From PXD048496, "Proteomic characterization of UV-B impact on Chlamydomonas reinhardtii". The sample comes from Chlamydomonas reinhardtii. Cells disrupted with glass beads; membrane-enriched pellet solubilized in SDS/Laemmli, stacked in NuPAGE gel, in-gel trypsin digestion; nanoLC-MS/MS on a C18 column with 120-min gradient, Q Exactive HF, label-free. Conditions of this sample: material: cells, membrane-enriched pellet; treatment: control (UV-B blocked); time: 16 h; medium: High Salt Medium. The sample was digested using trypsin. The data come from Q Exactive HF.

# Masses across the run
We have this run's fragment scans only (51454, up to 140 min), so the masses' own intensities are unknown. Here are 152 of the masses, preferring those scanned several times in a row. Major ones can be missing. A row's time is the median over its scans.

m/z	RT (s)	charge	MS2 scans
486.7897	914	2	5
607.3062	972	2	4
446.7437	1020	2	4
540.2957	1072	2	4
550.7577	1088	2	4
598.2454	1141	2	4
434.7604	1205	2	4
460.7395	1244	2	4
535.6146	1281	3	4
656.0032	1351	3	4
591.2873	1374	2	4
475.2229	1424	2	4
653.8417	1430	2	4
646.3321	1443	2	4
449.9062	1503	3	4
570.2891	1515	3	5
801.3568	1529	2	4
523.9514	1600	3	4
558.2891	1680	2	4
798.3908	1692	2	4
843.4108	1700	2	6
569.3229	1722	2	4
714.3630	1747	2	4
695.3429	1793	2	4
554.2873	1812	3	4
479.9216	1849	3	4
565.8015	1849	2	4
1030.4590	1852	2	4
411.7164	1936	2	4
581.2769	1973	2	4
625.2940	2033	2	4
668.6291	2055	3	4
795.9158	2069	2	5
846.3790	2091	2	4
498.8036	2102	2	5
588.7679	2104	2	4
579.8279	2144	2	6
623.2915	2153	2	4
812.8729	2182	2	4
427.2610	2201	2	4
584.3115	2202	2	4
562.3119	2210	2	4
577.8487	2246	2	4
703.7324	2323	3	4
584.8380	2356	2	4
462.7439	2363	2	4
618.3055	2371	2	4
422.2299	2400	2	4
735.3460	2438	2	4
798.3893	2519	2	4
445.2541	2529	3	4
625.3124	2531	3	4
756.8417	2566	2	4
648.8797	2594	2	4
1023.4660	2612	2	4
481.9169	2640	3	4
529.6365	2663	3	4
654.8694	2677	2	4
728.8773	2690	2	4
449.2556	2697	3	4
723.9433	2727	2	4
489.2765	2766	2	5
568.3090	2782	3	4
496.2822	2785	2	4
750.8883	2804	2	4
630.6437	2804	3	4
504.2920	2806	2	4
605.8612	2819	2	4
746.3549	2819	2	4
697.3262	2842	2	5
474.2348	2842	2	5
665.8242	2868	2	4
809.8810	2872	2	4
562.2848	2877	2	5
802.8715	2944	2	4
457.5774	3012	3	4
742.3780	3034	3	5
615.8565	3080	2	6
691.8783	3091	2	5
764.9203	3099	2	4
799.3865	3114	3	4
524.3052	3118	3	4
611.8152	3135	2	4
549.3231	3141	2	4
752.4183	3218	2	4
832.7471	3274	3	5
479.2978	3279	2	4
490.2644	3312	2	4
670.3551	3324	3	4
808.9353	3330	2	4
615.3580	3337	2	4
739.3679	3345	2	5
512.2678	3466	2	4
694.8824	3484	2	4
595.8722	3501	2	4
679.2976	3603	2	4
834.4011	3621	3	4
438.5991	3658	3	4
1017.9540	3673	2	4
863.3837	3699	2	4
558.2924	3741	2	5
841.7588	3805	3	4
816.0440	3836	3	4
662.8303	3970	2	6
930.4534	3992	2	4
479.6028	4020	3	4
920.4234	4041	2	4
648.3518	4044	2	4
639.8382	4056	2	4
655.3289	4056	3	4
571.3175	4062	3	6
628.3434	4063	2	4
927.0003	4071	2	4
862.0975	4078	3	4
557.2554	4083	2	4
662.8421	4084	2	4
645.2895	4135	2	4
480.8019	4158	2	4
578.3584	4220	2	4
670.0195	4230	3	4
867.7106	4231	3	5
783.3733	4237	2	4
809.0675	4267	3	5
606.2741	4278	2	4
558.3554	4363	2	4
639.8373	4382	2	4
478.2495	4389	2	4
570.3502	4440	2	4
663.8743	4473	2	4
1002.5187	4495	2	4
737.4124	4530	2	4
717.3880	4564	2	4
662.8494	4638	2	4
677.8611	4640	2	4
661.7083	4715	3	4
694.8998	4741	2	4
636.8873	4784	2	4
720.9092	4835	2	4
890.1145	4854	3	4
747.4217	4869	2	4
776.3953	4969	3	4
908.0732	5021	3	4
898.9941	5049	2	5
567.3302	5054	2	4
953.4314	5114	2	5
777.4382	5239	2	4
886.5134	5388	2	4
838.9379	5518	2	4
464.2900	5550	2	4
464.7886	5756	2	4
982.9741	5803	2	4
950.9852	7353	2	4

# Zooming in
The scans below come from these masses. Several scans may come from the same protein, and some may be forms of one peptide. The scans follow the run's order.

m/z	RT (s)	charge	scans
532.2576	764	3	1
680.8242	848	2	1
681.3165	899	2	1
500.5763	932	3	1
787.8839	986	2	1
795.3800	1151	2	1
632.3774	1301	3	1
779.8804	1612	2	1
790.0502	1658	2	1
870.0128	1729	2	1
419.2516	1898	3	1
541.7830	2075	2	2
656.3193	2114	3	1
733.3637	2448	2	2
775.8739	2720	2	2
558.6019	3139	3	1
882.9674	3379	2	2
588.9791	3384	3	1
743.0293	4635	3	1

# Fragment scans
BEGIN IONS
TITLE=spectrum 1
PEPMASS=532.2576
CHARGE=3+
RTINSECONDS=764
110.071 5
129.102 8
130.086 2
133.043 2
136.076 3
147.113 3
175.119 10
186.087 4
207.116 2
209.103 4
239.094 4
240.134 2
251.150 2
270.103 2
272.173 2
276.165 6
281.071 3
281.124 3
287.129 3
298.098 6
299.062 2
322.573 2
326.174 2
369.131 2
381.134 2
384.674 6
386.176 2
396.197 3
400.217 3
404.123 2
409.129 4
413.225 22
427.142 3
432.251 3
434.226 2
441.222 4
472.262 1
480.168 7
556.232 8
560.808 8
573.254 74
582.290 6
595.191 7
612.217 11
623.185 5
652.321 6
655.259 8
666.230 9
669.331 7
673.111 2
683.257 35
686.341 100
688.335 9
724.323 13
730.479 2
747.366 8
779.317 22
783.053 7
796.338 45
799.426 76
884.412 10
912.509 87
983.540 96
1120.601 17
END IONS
Match: ANEC(cam)HAIILC(cam)HTR - confident
Source protein: RNA helicase (CHLRE_17g719000v5, A8JIJ1)
Peak annotations: 110.071 (Imm-H) | 133.043 (Imm-C(cam)) | 175.119 (y1) | 186.087 (b2) | 207.116 (y3^2) | 209.103 (HA internal) | 276.165 (y2) | 287.129 (y4^2) | 298.098 (b3-17) | 369.131 (C(cam)HA internal) | 396.197 (y3-17) | 400.217 (y6^2) | 404.123 (NEC(cam) internal) | 409.129 (EC(cam)H-18 internal) | 413.225 (y3) | 427.142 (EC(cam)H internal) | 556.232 (y4-17) | 560.808 (y9^2) | 573.254 (y4) | 595.191 (b5-17) | 612.217 (b5) | 655.259 (a6) | 666.230 (b6-17) | 683.257 (b6) | 686.341 (y5) | 779.317 (b7-17) | 796.338 (b7) | 799.426 (y6) | 912.509 (y7) | 983.540 (y8) | 1120.601 (y9)

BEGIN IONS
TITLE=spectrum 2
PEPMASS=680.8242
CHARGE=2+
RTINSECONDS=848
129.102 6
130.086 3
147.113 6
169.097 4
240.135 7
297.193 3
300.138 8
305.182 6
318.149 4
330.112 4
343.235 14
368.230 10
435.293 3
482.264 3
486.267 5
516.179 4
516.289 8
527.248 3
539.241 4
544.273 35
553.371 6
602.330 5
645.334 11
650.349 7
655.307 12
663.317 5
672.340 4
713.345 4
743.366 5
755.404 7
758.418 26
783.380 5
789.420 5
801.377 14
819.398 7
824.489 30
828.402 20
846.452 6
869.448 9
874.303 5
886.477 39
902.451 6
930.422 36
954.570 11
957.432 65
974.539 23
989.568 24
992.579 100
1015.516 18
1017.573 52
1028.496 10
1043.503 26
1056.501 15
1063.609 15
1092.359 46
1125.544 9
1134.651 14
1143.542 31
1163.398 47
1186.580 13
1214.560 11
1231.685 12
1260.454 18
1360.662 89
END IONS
Match: MSVIEEQPNGEK - confident
Source protein: Alpha-1,4 glucan phosphorylase (CHLRE_12g552200v5, A8IYK1)
Peak annotations: 129.102 (y1-18) | 130.086 (y1-17) | 147.113 (y1) | 300.138 (b3-18) | 318.149 (b3) | 527.248 (y5-17) | 544.273 (y5) | 655.307 (y6-17) | 672.340 (y6) | 801.377 (y7) | 930.422 (y8) | 1043.503 (y9) | 1125.544 (y10-17) | 1214.560 (b11)
Probable second peptide in the scan: KPAAPAPSSPLPVK [z=2] - 297.193 (b3) | 343.235 (y3) | 368.230 (b4) | 553.371 (y5) | 824.489 (y8) | 992.579 (y10) | 1017.573 (b11) | 1134.651 (y12)

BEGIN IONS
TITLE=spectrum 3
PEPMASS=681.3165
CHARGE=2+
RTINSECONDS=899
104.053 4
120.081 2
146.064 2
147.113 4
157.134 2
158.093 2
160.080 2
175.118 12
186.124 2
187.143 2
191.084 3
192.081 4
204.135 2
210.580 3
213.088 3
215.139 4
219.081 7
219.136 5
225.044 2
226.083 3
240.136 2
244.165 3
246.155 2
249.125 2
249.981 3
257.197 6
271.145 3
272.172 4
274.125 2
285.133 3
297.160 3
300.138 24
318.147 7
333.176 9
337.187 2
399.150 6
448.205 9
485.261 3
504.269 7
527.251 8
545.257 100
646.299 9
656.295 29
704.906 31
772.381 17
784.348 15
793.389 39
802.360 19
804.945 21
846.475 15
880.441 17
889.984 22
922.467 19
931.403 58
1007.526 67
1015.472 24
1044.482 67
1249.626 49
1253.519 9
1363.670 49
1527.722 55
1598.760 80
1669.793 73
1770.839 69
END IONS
Against scan 2, the neutral mass is about 0.98 Da heavier. Shared peaks include scan 2's b3 and y1. Moved by the same mass: scan 2's y5 to 545.257, y7 to 802.360, y8 to 931.403, y9 to 1044.482.
Match: MSVIEEQPN(deam)GEK - confident
Source protein: Alpha-1,4 glucan phosphorylase (CHLRE_12g552200v5, A8IYK1)
Peak annotations: 104.053 (Imm-M) | 147.113 (y1) | 191.084 (a2) | 219.081 (b2) | 300.138 (b3-18) | 318.147 (b3) | 333.176 (y3) | 399.150 (PN(deam)GE internal) | 448.205 (y4) | 527.251 (y5-18) | 545.257 (y5) | 656.295 (y6-17) | 784.348 (y7-18) | 802.360 (y7) | 931.403 (y8) | 1044.482 (y9)

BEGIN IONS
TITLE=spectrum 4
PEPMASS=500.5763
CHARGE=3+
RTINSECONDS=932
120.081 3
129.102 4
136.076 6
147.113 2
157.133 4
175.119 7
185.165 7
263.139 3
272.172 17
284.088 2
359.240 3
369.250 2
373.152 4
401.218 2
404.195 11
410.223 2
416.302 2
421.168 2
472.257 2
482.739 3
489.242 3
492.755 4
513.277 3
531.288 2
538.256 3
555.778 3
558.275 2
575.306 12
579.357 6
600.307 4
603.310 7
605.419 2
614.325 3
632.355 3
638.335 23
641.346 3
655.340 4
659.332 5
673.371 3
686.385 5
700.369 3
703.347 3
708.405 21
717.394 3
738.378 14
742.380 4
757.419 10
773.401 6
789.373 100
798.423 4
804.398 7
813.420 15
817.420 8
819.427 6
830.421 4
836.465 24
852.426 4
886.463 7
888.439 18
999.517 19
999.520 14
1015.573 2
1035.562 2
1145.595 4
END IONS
Match: ANDAEYQEYIKR - confident
Source protein: Uncharacterized protein (CHLRE_11g478800v5, A0A2K3D8I4)
Peak annotations: 136.076 (Imm-Y) | 175.119 (y1) | 284.088 (b3-17) | 410.223 (y6-17^2) | 416.302 (y3) | 555.778 (y8-18^2) | 579.357 (y4) | 600.307 (y9^2) | 708.405 (y5) | 819.427 (y6-17) | 836.465 (y6) | 999.520 (y7)
Probable second peptide in the scan: LVGEEDLAR [z=2] - 359.240 (y3) | 603.310 (y5) | 789.373 (y7) | 888.439 (y8)

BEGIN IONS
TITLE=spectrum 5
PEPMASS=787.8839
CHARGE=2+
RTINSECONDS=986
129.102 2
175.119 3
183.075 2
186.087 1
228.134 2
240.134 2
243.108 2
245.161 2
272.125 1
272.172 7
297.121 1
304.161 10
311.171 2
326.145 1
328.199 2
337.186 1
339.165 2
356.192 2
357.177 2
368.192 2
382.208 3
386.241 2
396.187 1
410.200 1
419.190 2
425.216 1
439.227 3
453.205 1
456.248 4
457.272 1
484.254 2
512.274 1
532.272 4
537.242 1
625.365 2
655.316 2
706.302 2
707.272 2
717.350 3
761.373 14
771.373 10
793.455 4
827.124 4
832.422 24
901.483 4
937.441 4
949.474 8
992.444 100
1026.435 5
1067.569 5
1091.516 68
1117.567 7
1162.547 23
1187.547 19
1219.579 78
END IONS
Match: LGGQGAVC(cam)ATQLDER - confident
Source protein: tRNA (adenine(58)-N(1))-methyltransferase non-catalytic subunit TRM6 (CHLRE_12g543100v5, A0A2K3D6S5)
Peak annotations: 175.119 (y1) | 186.087 (GQ internal) | 228.134 (b3) | 243.108 (GGQ internal) | 304.161 (y2) | 328.199 (a4) | 339.165 (b4-17) | 356.192 (b4) | 357.177 (QLD internal) | 396.187 (b5-17) | 419.190 (y3) | 484.254 (b6) | 532.272 (y4) | 761.373 (y6) | 832.422 (y7) | 992.444 (y8) | 1091.516 (y9) | 1162.547 (y10) | 1219.579 (y11)

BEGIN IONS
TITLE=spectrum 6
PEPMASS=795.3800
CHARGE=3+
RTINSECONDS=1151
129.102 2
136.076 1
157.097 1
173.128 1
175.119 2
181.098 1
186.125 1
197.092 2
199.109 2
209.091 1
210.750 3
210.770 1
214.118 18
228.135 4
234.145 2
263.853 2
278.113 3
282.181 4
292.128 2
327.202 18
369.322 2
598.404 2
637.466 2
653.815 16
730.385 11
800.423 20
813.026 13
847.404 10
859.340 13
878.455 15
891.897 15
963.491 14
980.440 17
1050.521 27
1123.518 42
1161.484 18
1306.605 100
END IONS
Match: VNIVINYDM(ox)PESDDKSKGESK - probable
Source protein: RNA helicase (CHLRE_17g719000v5, A8JIJ1)
Peak annotations: 129.102 (y1-18) | 136.076 (Imm-Y) | 186.125 (a2) | 197.092 (b2-17) | 214.118 (b2) | 228.135 (NI internal) | 234.145 (y2) | 278.113 (NY internal) | 327.202 (b3) | 653.815 (y12^2) | 878.455 (y8) | 1306.605 (y12)

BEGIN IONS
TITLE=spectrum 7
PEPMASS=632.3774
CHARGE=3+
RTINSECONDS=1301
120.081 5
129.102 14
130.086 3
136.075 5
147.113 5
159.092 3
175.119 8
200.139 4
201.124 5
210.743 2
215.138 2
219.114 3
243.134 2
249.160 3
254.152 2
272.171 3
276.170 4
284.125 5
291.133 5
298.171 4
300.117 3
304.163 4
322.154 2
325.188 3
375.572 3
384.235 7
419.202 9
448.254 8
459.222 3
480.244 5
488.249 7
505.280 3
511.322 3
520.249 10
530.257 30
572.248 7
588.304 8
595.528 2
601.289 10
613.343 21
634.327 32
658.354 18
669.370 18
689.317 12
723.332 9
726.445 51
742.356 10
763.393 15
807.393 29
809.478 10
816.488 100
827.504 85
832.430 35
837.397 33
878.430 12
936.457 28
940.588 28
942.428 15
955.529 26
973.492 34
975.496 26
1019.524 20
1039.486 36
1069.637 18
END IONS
Match: RVQTQLTQLTAARPLAK - probable
Source protein: Uncharacterized protein (CHLRE_11g478800v5, A0A2K3D8I4)
Peak annotations: 120.081 (b2-17^2) | 129.102 (y1-18) | 130.086 (y1-17) | 147.113 (y1) | 200.139 (y2-18) | 201.124 (y2-17) | 298.171 (b5-18^2) | 384.235 (b3) | 613.343 (b5) | 827.504 (y8) | 940.588 (y9) | 955.529 (b8)

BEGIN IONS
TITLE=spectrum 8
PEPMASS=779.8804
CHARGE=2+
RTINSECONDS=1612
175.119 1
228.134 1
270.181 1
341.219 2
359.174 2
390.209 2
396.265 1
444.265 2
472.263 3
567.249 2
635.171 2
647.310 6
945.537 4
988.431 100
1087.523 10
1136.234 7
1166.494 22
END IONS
Match: VLGAMVPEDAADSAGR - probable
Source protein: Uncharacterized protein (CHLRE_16g682800v5, A0A2K3CUY2)
Peak annotations: 175.119 (y1) | 270.181 (b3) | 341.219 (b4) | 359.174 (GAMV internal) | 390.209 (y4) | 444.265 (a5) | 472.263 (b5) | 647.310 (y7) | 988.431 (y10)

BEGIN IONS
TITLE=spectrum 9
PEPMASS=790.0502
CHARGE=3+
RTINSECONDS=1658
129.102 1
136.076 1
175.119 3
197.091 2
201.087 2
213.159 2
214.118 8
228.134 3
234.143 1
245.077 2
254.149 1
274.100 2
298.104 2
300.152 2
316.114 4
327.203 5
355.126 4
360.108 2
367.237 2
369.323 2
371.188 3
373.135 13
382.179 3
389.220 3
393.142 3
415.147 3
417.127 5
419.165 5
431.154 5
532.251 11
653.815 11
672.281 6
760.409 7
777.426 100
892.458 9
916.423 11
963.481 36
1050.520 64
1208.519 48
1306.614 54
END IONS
Against scan 6, this peptide measures about 15.99 Da lighter. The peaks in common include that scan's b2, b3, y2, y12 and y12^2.
Match: VNIVINYDMPESDDKSKGESK - possible
Source protein: RNA helicase (CHLRE_17g719000v5, A8JIJ1), if the peptide is right
Peak annotations: 129.102 (y1-18) | 136.076 (Imm-Y) | 197.091 (b2-17) | 214.118 (b2) | 234.143 (y2) | 327.203 (b3) | 393.142 (NYD internal) | 532.251 (y10-17^2) | 653.815 (y12^2) | 672.281 (PESDDK internal) | 1306.614 (y12)

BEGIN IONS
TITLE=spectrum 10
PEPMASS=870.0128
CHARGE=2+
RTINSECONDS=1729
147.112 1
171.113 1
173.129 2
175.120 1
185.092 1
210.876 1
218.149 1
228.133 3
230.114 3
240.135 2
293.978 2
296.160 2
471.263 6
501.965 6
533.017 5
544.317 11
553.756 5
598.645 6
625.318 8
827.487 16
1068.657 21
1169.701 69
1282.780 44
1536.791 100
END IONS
Match: VQTQLTQLTAARPLAK - probable
Source protein: Uncharacterized protein (CHLRE_11g478800v5, A0A2K3D8I4)
Peak annotations: 147.112 (y1) | 218.149 (y2) | 228.133 (b2) | 230.114 (QT internal) | 1068.657 (y10) | 1169.701 (y11) | 1282.780 (y12)

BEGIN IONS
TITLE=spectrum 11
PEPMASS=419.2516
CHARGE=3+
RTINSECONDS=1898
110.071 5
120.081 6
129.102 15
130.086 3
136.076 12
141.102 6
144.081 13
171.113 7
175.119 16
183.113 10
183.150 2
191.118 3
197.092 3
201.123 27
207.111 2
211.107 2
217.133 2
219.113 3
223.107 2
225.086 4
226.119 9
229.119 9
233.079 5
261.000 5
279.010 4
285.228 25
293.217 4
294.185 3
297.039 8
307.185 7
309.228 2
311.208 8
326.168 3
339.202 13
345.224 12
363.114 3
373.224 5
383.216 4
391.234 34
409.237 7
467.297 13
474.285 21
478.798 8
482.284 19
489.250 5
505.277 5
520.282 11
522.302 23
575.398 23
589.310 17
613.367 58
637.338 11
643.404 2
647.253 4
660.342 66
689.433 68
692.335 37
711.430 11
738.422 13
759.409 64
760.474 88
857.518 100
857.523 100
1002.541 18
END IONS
Match: AVEVPAGLKPFK - confident
Source protein: Uncharacterized protein (CHLRE_11g478800v5, A0A2K3D8I4)
Peak annotations: 120.081 (Imm-F) | 129.102 (y1-18) | 130.086 (y1-17) | 171.113 (b2) | 226.119 (PAG internal) | 294.185 (y2) | 339.202 (PAGL internal) | 345.224 (y6^2) | 373.224 (y3-18) | 391.234 (y3) | 467.297 (PAGLK internal) | 478.798 (y9^2) | 689.433 (y6) | 760.474 (y7) | 857.523 (y8)

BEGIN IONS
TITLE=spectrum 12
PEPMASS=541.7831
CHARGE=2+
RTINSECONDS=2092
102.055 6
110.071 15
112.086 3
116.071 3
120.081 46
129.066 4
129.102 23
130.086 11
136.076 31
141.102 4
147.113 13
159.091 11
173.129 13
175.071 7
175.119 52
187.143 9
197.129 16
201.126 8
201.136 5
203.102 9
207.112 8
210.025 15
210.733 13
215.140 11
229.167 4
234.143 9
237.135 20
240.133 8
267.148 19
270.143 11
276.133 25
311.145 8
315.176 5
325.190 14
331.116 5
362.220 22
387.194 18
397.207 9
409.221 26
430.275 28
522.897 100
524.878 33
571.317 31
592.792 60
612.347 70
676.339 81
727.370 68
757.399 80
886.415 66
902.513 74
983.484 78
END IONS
Match: VPEWLAPDR - likely
Source protein: Uncharacterized protein (CHLRE_03g163050v5, A0A2K3DWJ1), if the peptide is right
Peak annotations: 102.055 (Imm-E) | 112.086 (Imm-R-17) | 159.091 (Imm-W) | 175.119 (y1) | 197.129 (b2) | 387.194 (y3) | 397.207 (LAPD internal) | 571.317 (y5) | 757.399 (y6) | 983.484 (y8)

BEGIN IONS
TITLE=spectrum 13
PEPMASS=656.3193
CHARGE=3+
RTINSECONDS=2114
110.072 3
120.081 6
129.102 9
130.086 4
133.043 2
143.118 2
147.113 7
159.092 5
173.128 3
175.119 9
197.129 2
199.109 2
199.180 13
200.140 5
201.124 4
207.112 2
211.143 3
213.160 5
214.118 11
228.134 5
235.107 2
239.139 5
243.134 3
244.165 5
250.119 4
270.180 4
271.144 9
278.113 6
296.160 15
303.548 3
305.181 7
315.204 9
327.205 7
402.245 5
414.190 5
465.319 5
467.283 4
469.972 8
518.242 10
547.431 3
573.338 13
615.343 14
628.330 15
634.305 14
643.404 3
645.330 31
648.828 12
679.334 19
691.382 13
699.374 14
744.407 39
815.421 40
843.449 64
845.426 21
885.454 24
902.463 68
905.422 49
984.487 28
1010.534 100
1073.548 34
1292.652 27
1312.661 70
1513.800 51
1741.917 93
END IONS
Match: VNIVINYDMPESDDKSK - probable
Source protein: RNA helicase (CHLRE_17g719000v5, A8JIJ1)
Peak annotations: 129.102 (y1-18) | 130.086 (y1-17) | 147.113 (y1) | 214.118 (b2) | 239.139 (y4^2) | 327.205 (b3) | 679.334 (y6) | 905.422 (y8)

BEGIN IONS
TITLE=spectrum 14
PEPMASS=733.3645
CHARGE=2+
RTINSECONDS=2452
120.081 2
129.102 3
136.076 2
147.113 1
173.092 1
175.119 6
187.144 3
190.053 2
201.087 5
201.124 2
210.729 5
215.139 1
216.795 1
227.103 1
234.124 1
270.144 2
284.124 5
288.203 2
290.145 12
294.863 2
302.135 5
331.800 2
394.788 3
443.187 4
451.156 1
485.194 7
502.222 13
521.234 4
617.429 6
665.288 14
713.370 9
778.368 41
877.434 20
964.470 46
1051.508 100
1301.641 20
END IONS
Match: AETLSSVLYPDDR - confident
Source protein: Alpha-1,4 glucan phosphorylase (CHLRE_12g552200v5, A8IYK1)
Peak annotations: 136.076 (Imm-Y) | 173.092 (a2) | 175.119 (y1) | 187.144 (TL-28 internal) | 201.087 (b2) | 201.124 (LS internal) | 215.139 (TL internal) | 284.124 (b3-18) | 290.145 (y2) | 302.135 (b3) | 485.194 (y4-17) | 502.222 (y4) | 665.288 (y5) | 778.368 (y6) | 877.434 (y7) | 964.470 (y8) | 1051.508 (y9)

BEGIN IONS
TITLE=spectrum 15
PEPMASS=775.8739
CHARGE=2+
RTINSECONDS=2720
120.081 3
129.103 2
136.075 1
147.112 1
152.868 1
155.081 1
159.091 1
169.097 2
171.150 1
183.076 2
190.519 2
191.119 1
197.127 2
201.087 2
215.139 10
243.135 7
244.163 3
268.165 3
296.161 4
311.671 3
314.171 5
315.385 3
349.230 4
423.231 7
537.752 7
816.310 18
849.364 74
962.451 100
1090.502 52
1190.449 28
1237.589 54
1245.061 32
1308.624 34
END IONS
Match: ELAFQIC(cam)HEFTR - confident
Source protein: RNA helicase (CHLRE_17g719000v5, A8JIJ1)
Peak annotations: 120.081 (Imm-F) | 215.139 (a2) | 243.135 (b2) | 296.161 (b3-18) | 314.171 (b3) | 423.231 (y3) | 849.364 (y6) | 962.451 (y7) | 1090.502 (y8) | 1237.589 (y9) | 1308.624 (y10)

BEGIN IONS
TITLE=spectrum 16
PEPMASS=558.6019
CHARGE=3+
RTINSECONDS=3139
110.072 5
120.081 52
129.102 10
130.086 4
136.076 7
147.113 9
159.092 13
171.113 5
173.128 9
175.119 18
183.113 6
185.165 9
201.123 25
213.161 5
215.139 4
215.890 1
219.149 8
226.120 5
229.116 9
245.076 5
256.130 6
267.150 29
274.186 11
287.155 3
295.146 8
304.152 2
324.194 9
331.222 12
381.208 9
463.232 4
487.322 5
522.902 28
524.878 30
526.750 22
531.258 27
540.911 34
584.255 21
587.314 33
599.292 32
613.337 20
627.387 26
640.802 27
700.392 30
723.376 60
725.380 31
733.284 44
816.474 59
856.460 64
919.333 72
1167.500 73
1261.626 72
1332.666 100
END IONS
Match: FFVLDEC(cam)DKMLEK - probable
Source protein: RNA helicase (CHLRE_17g719000v5, A8JIJ1)
Peak annotations: 120.081 (Imm-F) | 129.102 (y1-18) | 130.086 (y1-17) | 147.113 (y1) | 267.150 (a2) | 295.146 (b2) | 526.750 (y8^2) | 584.255 (y9^2) | 640.802 (y10^2) | 1167.500 (y9)

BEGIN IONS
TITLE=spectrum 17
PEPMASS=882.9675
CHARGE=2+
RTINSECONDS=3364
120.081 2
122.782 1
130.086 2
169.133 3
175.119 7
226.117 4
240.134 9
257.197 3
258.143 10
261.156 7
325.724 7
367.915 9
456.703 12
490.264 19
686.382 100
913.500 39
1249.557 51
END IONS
Match: GVTIGNFYGGIPVTQNK - probable
Source protein: RNA helicase (CHLRE_17g719000v5, A8JIJ1)
Peak annotations: 120.081 (Imm-F) | 130.086 (y1-17) | 240.134 (b3-18) | 258.143 (b3) | 261.156 (y2) | 490.264 (y4) | 686.382 (y6) | 913.500 (y9)

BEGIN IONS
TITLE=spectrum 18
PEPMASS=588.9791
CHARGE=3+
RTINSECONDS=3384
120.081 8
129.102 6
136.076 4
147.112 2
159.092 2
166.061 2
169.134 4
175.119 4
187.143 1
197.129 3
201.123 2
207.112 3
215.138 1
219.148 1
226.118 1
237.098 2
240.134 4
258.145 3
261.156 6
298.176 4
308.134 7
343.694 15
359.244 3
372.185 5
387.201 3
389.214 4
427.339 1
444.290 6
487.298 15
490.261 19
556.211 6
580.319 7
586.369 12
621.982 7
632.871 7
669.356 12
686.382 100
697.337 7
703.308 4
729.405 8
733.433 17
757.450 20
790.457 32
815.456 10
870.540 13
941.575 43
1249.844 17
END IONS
The same neutral mass as scan 17, in a different charge state and at about the same time. Recurring here: scan 17's b3, y2, y4 and y6.
Match: GVTIGNFYGGIPVTQNK - probable
Source protein: RNA helicase (CHLRE_17g719000v5, A8JIJ1)
Peak annotations: 120.081 (Imm-F) | 129.102 (a2) | 136.076 (Imm-Y) | 147.112 (y1) | 169.134 (PV-28 internal) | 187.143 (TI-28 internal) | 197.129 (PV internal) | 201.123 (VT internal) | 215.138 (TI internal) | 240.134 (b3-18) | 258.145 (b3) | 261.156 (y2) | 298.176 (PVT internal) | 343.694 (y6^2) | 372.185 (y3-17) | 389.214 (y3) | 490.261 (y4) | 686.382 (y6)

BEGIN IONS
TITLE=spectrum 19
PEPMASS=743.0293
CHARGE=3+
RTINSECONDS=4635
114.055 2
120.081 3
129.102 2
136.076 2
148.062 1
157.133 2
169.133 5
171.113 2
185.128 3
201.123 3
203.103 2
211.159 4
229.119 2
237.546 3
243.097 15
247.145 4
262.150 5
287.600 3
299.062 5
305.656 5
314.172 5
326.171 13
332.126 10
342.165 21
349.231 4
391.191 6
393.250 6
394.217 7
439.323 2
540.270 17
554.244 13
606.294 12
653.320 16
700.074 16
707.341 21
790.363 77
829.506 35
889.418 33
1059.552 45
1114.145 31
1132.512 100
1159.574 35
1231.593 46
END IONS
Match: (ac)-AEVETVPVEVDQVEQAAESR - probable
Source protein: Uncharacterized protein (CHLRE_11g478800v5, A0A2K3D8I4)
Peak annotations: 114.055 (b1) | 201.123 (TV internal) | 229.119 (EV internal) | 243.097 (b2) | 262.150 (y2) | 314.172 (a3) | 326.171 (PVE internal) | 342.165 (b3) | 391.191 (y3) | 554.244 (b5-18) | 653.320 (b6-18) | 790.363 (y7) | 1132.512 (y10) | 1231.593 (y11)

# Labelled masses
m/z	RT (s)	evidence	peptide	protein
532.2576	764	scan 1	ANEC(cam)HAIILC(cam)HTR	RNA helicase (A8JIJ1)
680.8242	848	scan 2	MSVIEEQPNGEK	Alpha-1,4 glucan phosphorylase (A8IYK1)
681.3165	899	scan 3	MSVIEEQPN(deam)GEK	Alpha-1,4 glucan phosphorylase (A8IYK1)
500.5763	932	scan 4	ANDAEYQEYIKR	Uncharacterized protein (A0A2K3D8I4)
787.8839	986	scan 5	LGGQGAVC(cam)ATQLDER	tRNA (adenine(58)-N(1))-methyltransferase non-catalytic subunit TRM6 (A0A2K3D6S5)
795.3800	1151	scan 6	VNIVINYDM(ox)PESDDKSKGESK	RNA helicase (A8JIJ1)
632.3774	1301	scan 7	RVQTQLTQLTAARPLAK	Uncharacterized protein (A0A2K3D8I4)
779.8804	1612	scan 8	VLGAMVPEDAADSAGR	Uncharacterized protein (A0A2K3CUY2)
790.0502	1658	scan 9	VNIVINYDMPESDDKSKGESK (uncertain)	RNA helicase (A8JIJ1), if the peptide is right
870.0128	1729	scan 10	VQTQLTQLTAARPLAK	Uncharacterized protein (A0A2K3D8I4)
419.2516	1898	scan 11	AVEVPAGLKPFK	Uncharacterized protein (A0A2K3D8I4)
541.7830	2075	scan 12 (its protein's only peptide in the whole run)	VPEWLAPDR (uncertain)	Uncharacterized protein (A0A2K3DWJ1), if the peptide is right (rests on one peptide)
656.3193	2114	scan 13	VNIVINYDMPESDDKSK	RNA helicase (A8JIJ1)
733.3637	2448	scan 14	AETLSSVLYPDDR	Alpha-1,4 glucan phosphorylase (A8IYK1)
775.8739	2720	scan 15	ELAFQIC(cam)HEFTR	RNA helicase (A8JIJ1)
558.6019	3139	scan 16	FFVLDEC(cam)DKMLEK	RNA helicase (A8JIJ1)
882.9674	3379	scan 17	GVTIGNFYGGIPVTQNK	RNA helicase (A8JIJ1)
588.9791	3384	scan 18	GVTIGNFYGGIPVTQNK	RNA helicase (A8JIJ1)
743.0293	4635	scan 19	(ac)-AEVETVPVEVDQVEQAAESR	Uncharacterized protein (A0A2K3D8I4)

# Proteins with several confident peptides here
- Scans 1, 6, 13, 15, 16, 17 and 18: 6 peptides of RNA helicase (CHLRE_17g719000v5, A8JIJ1). These scans cover residues 106-130, 137-153, 187-199 and 351-371 of its 435 residues. Scan 9 may belong here too.
- Scans 2, 3 and 14: 2 peptides of Alpha-1,4 glucan phosphorylase (CHLRE_12g552200v5, A8IYK1). These scans cover residues 442-454 and 591-602 of its 1010 residues.
- Scans 4, 7, 10, 11 and 19: 5 peptides of Uncharacterized protein (CHLRE_11g478800v5, A0A2K3D8I4). These scans cover residues 2-21, 172-188, 273-284 and 360-371 of its 678 residues.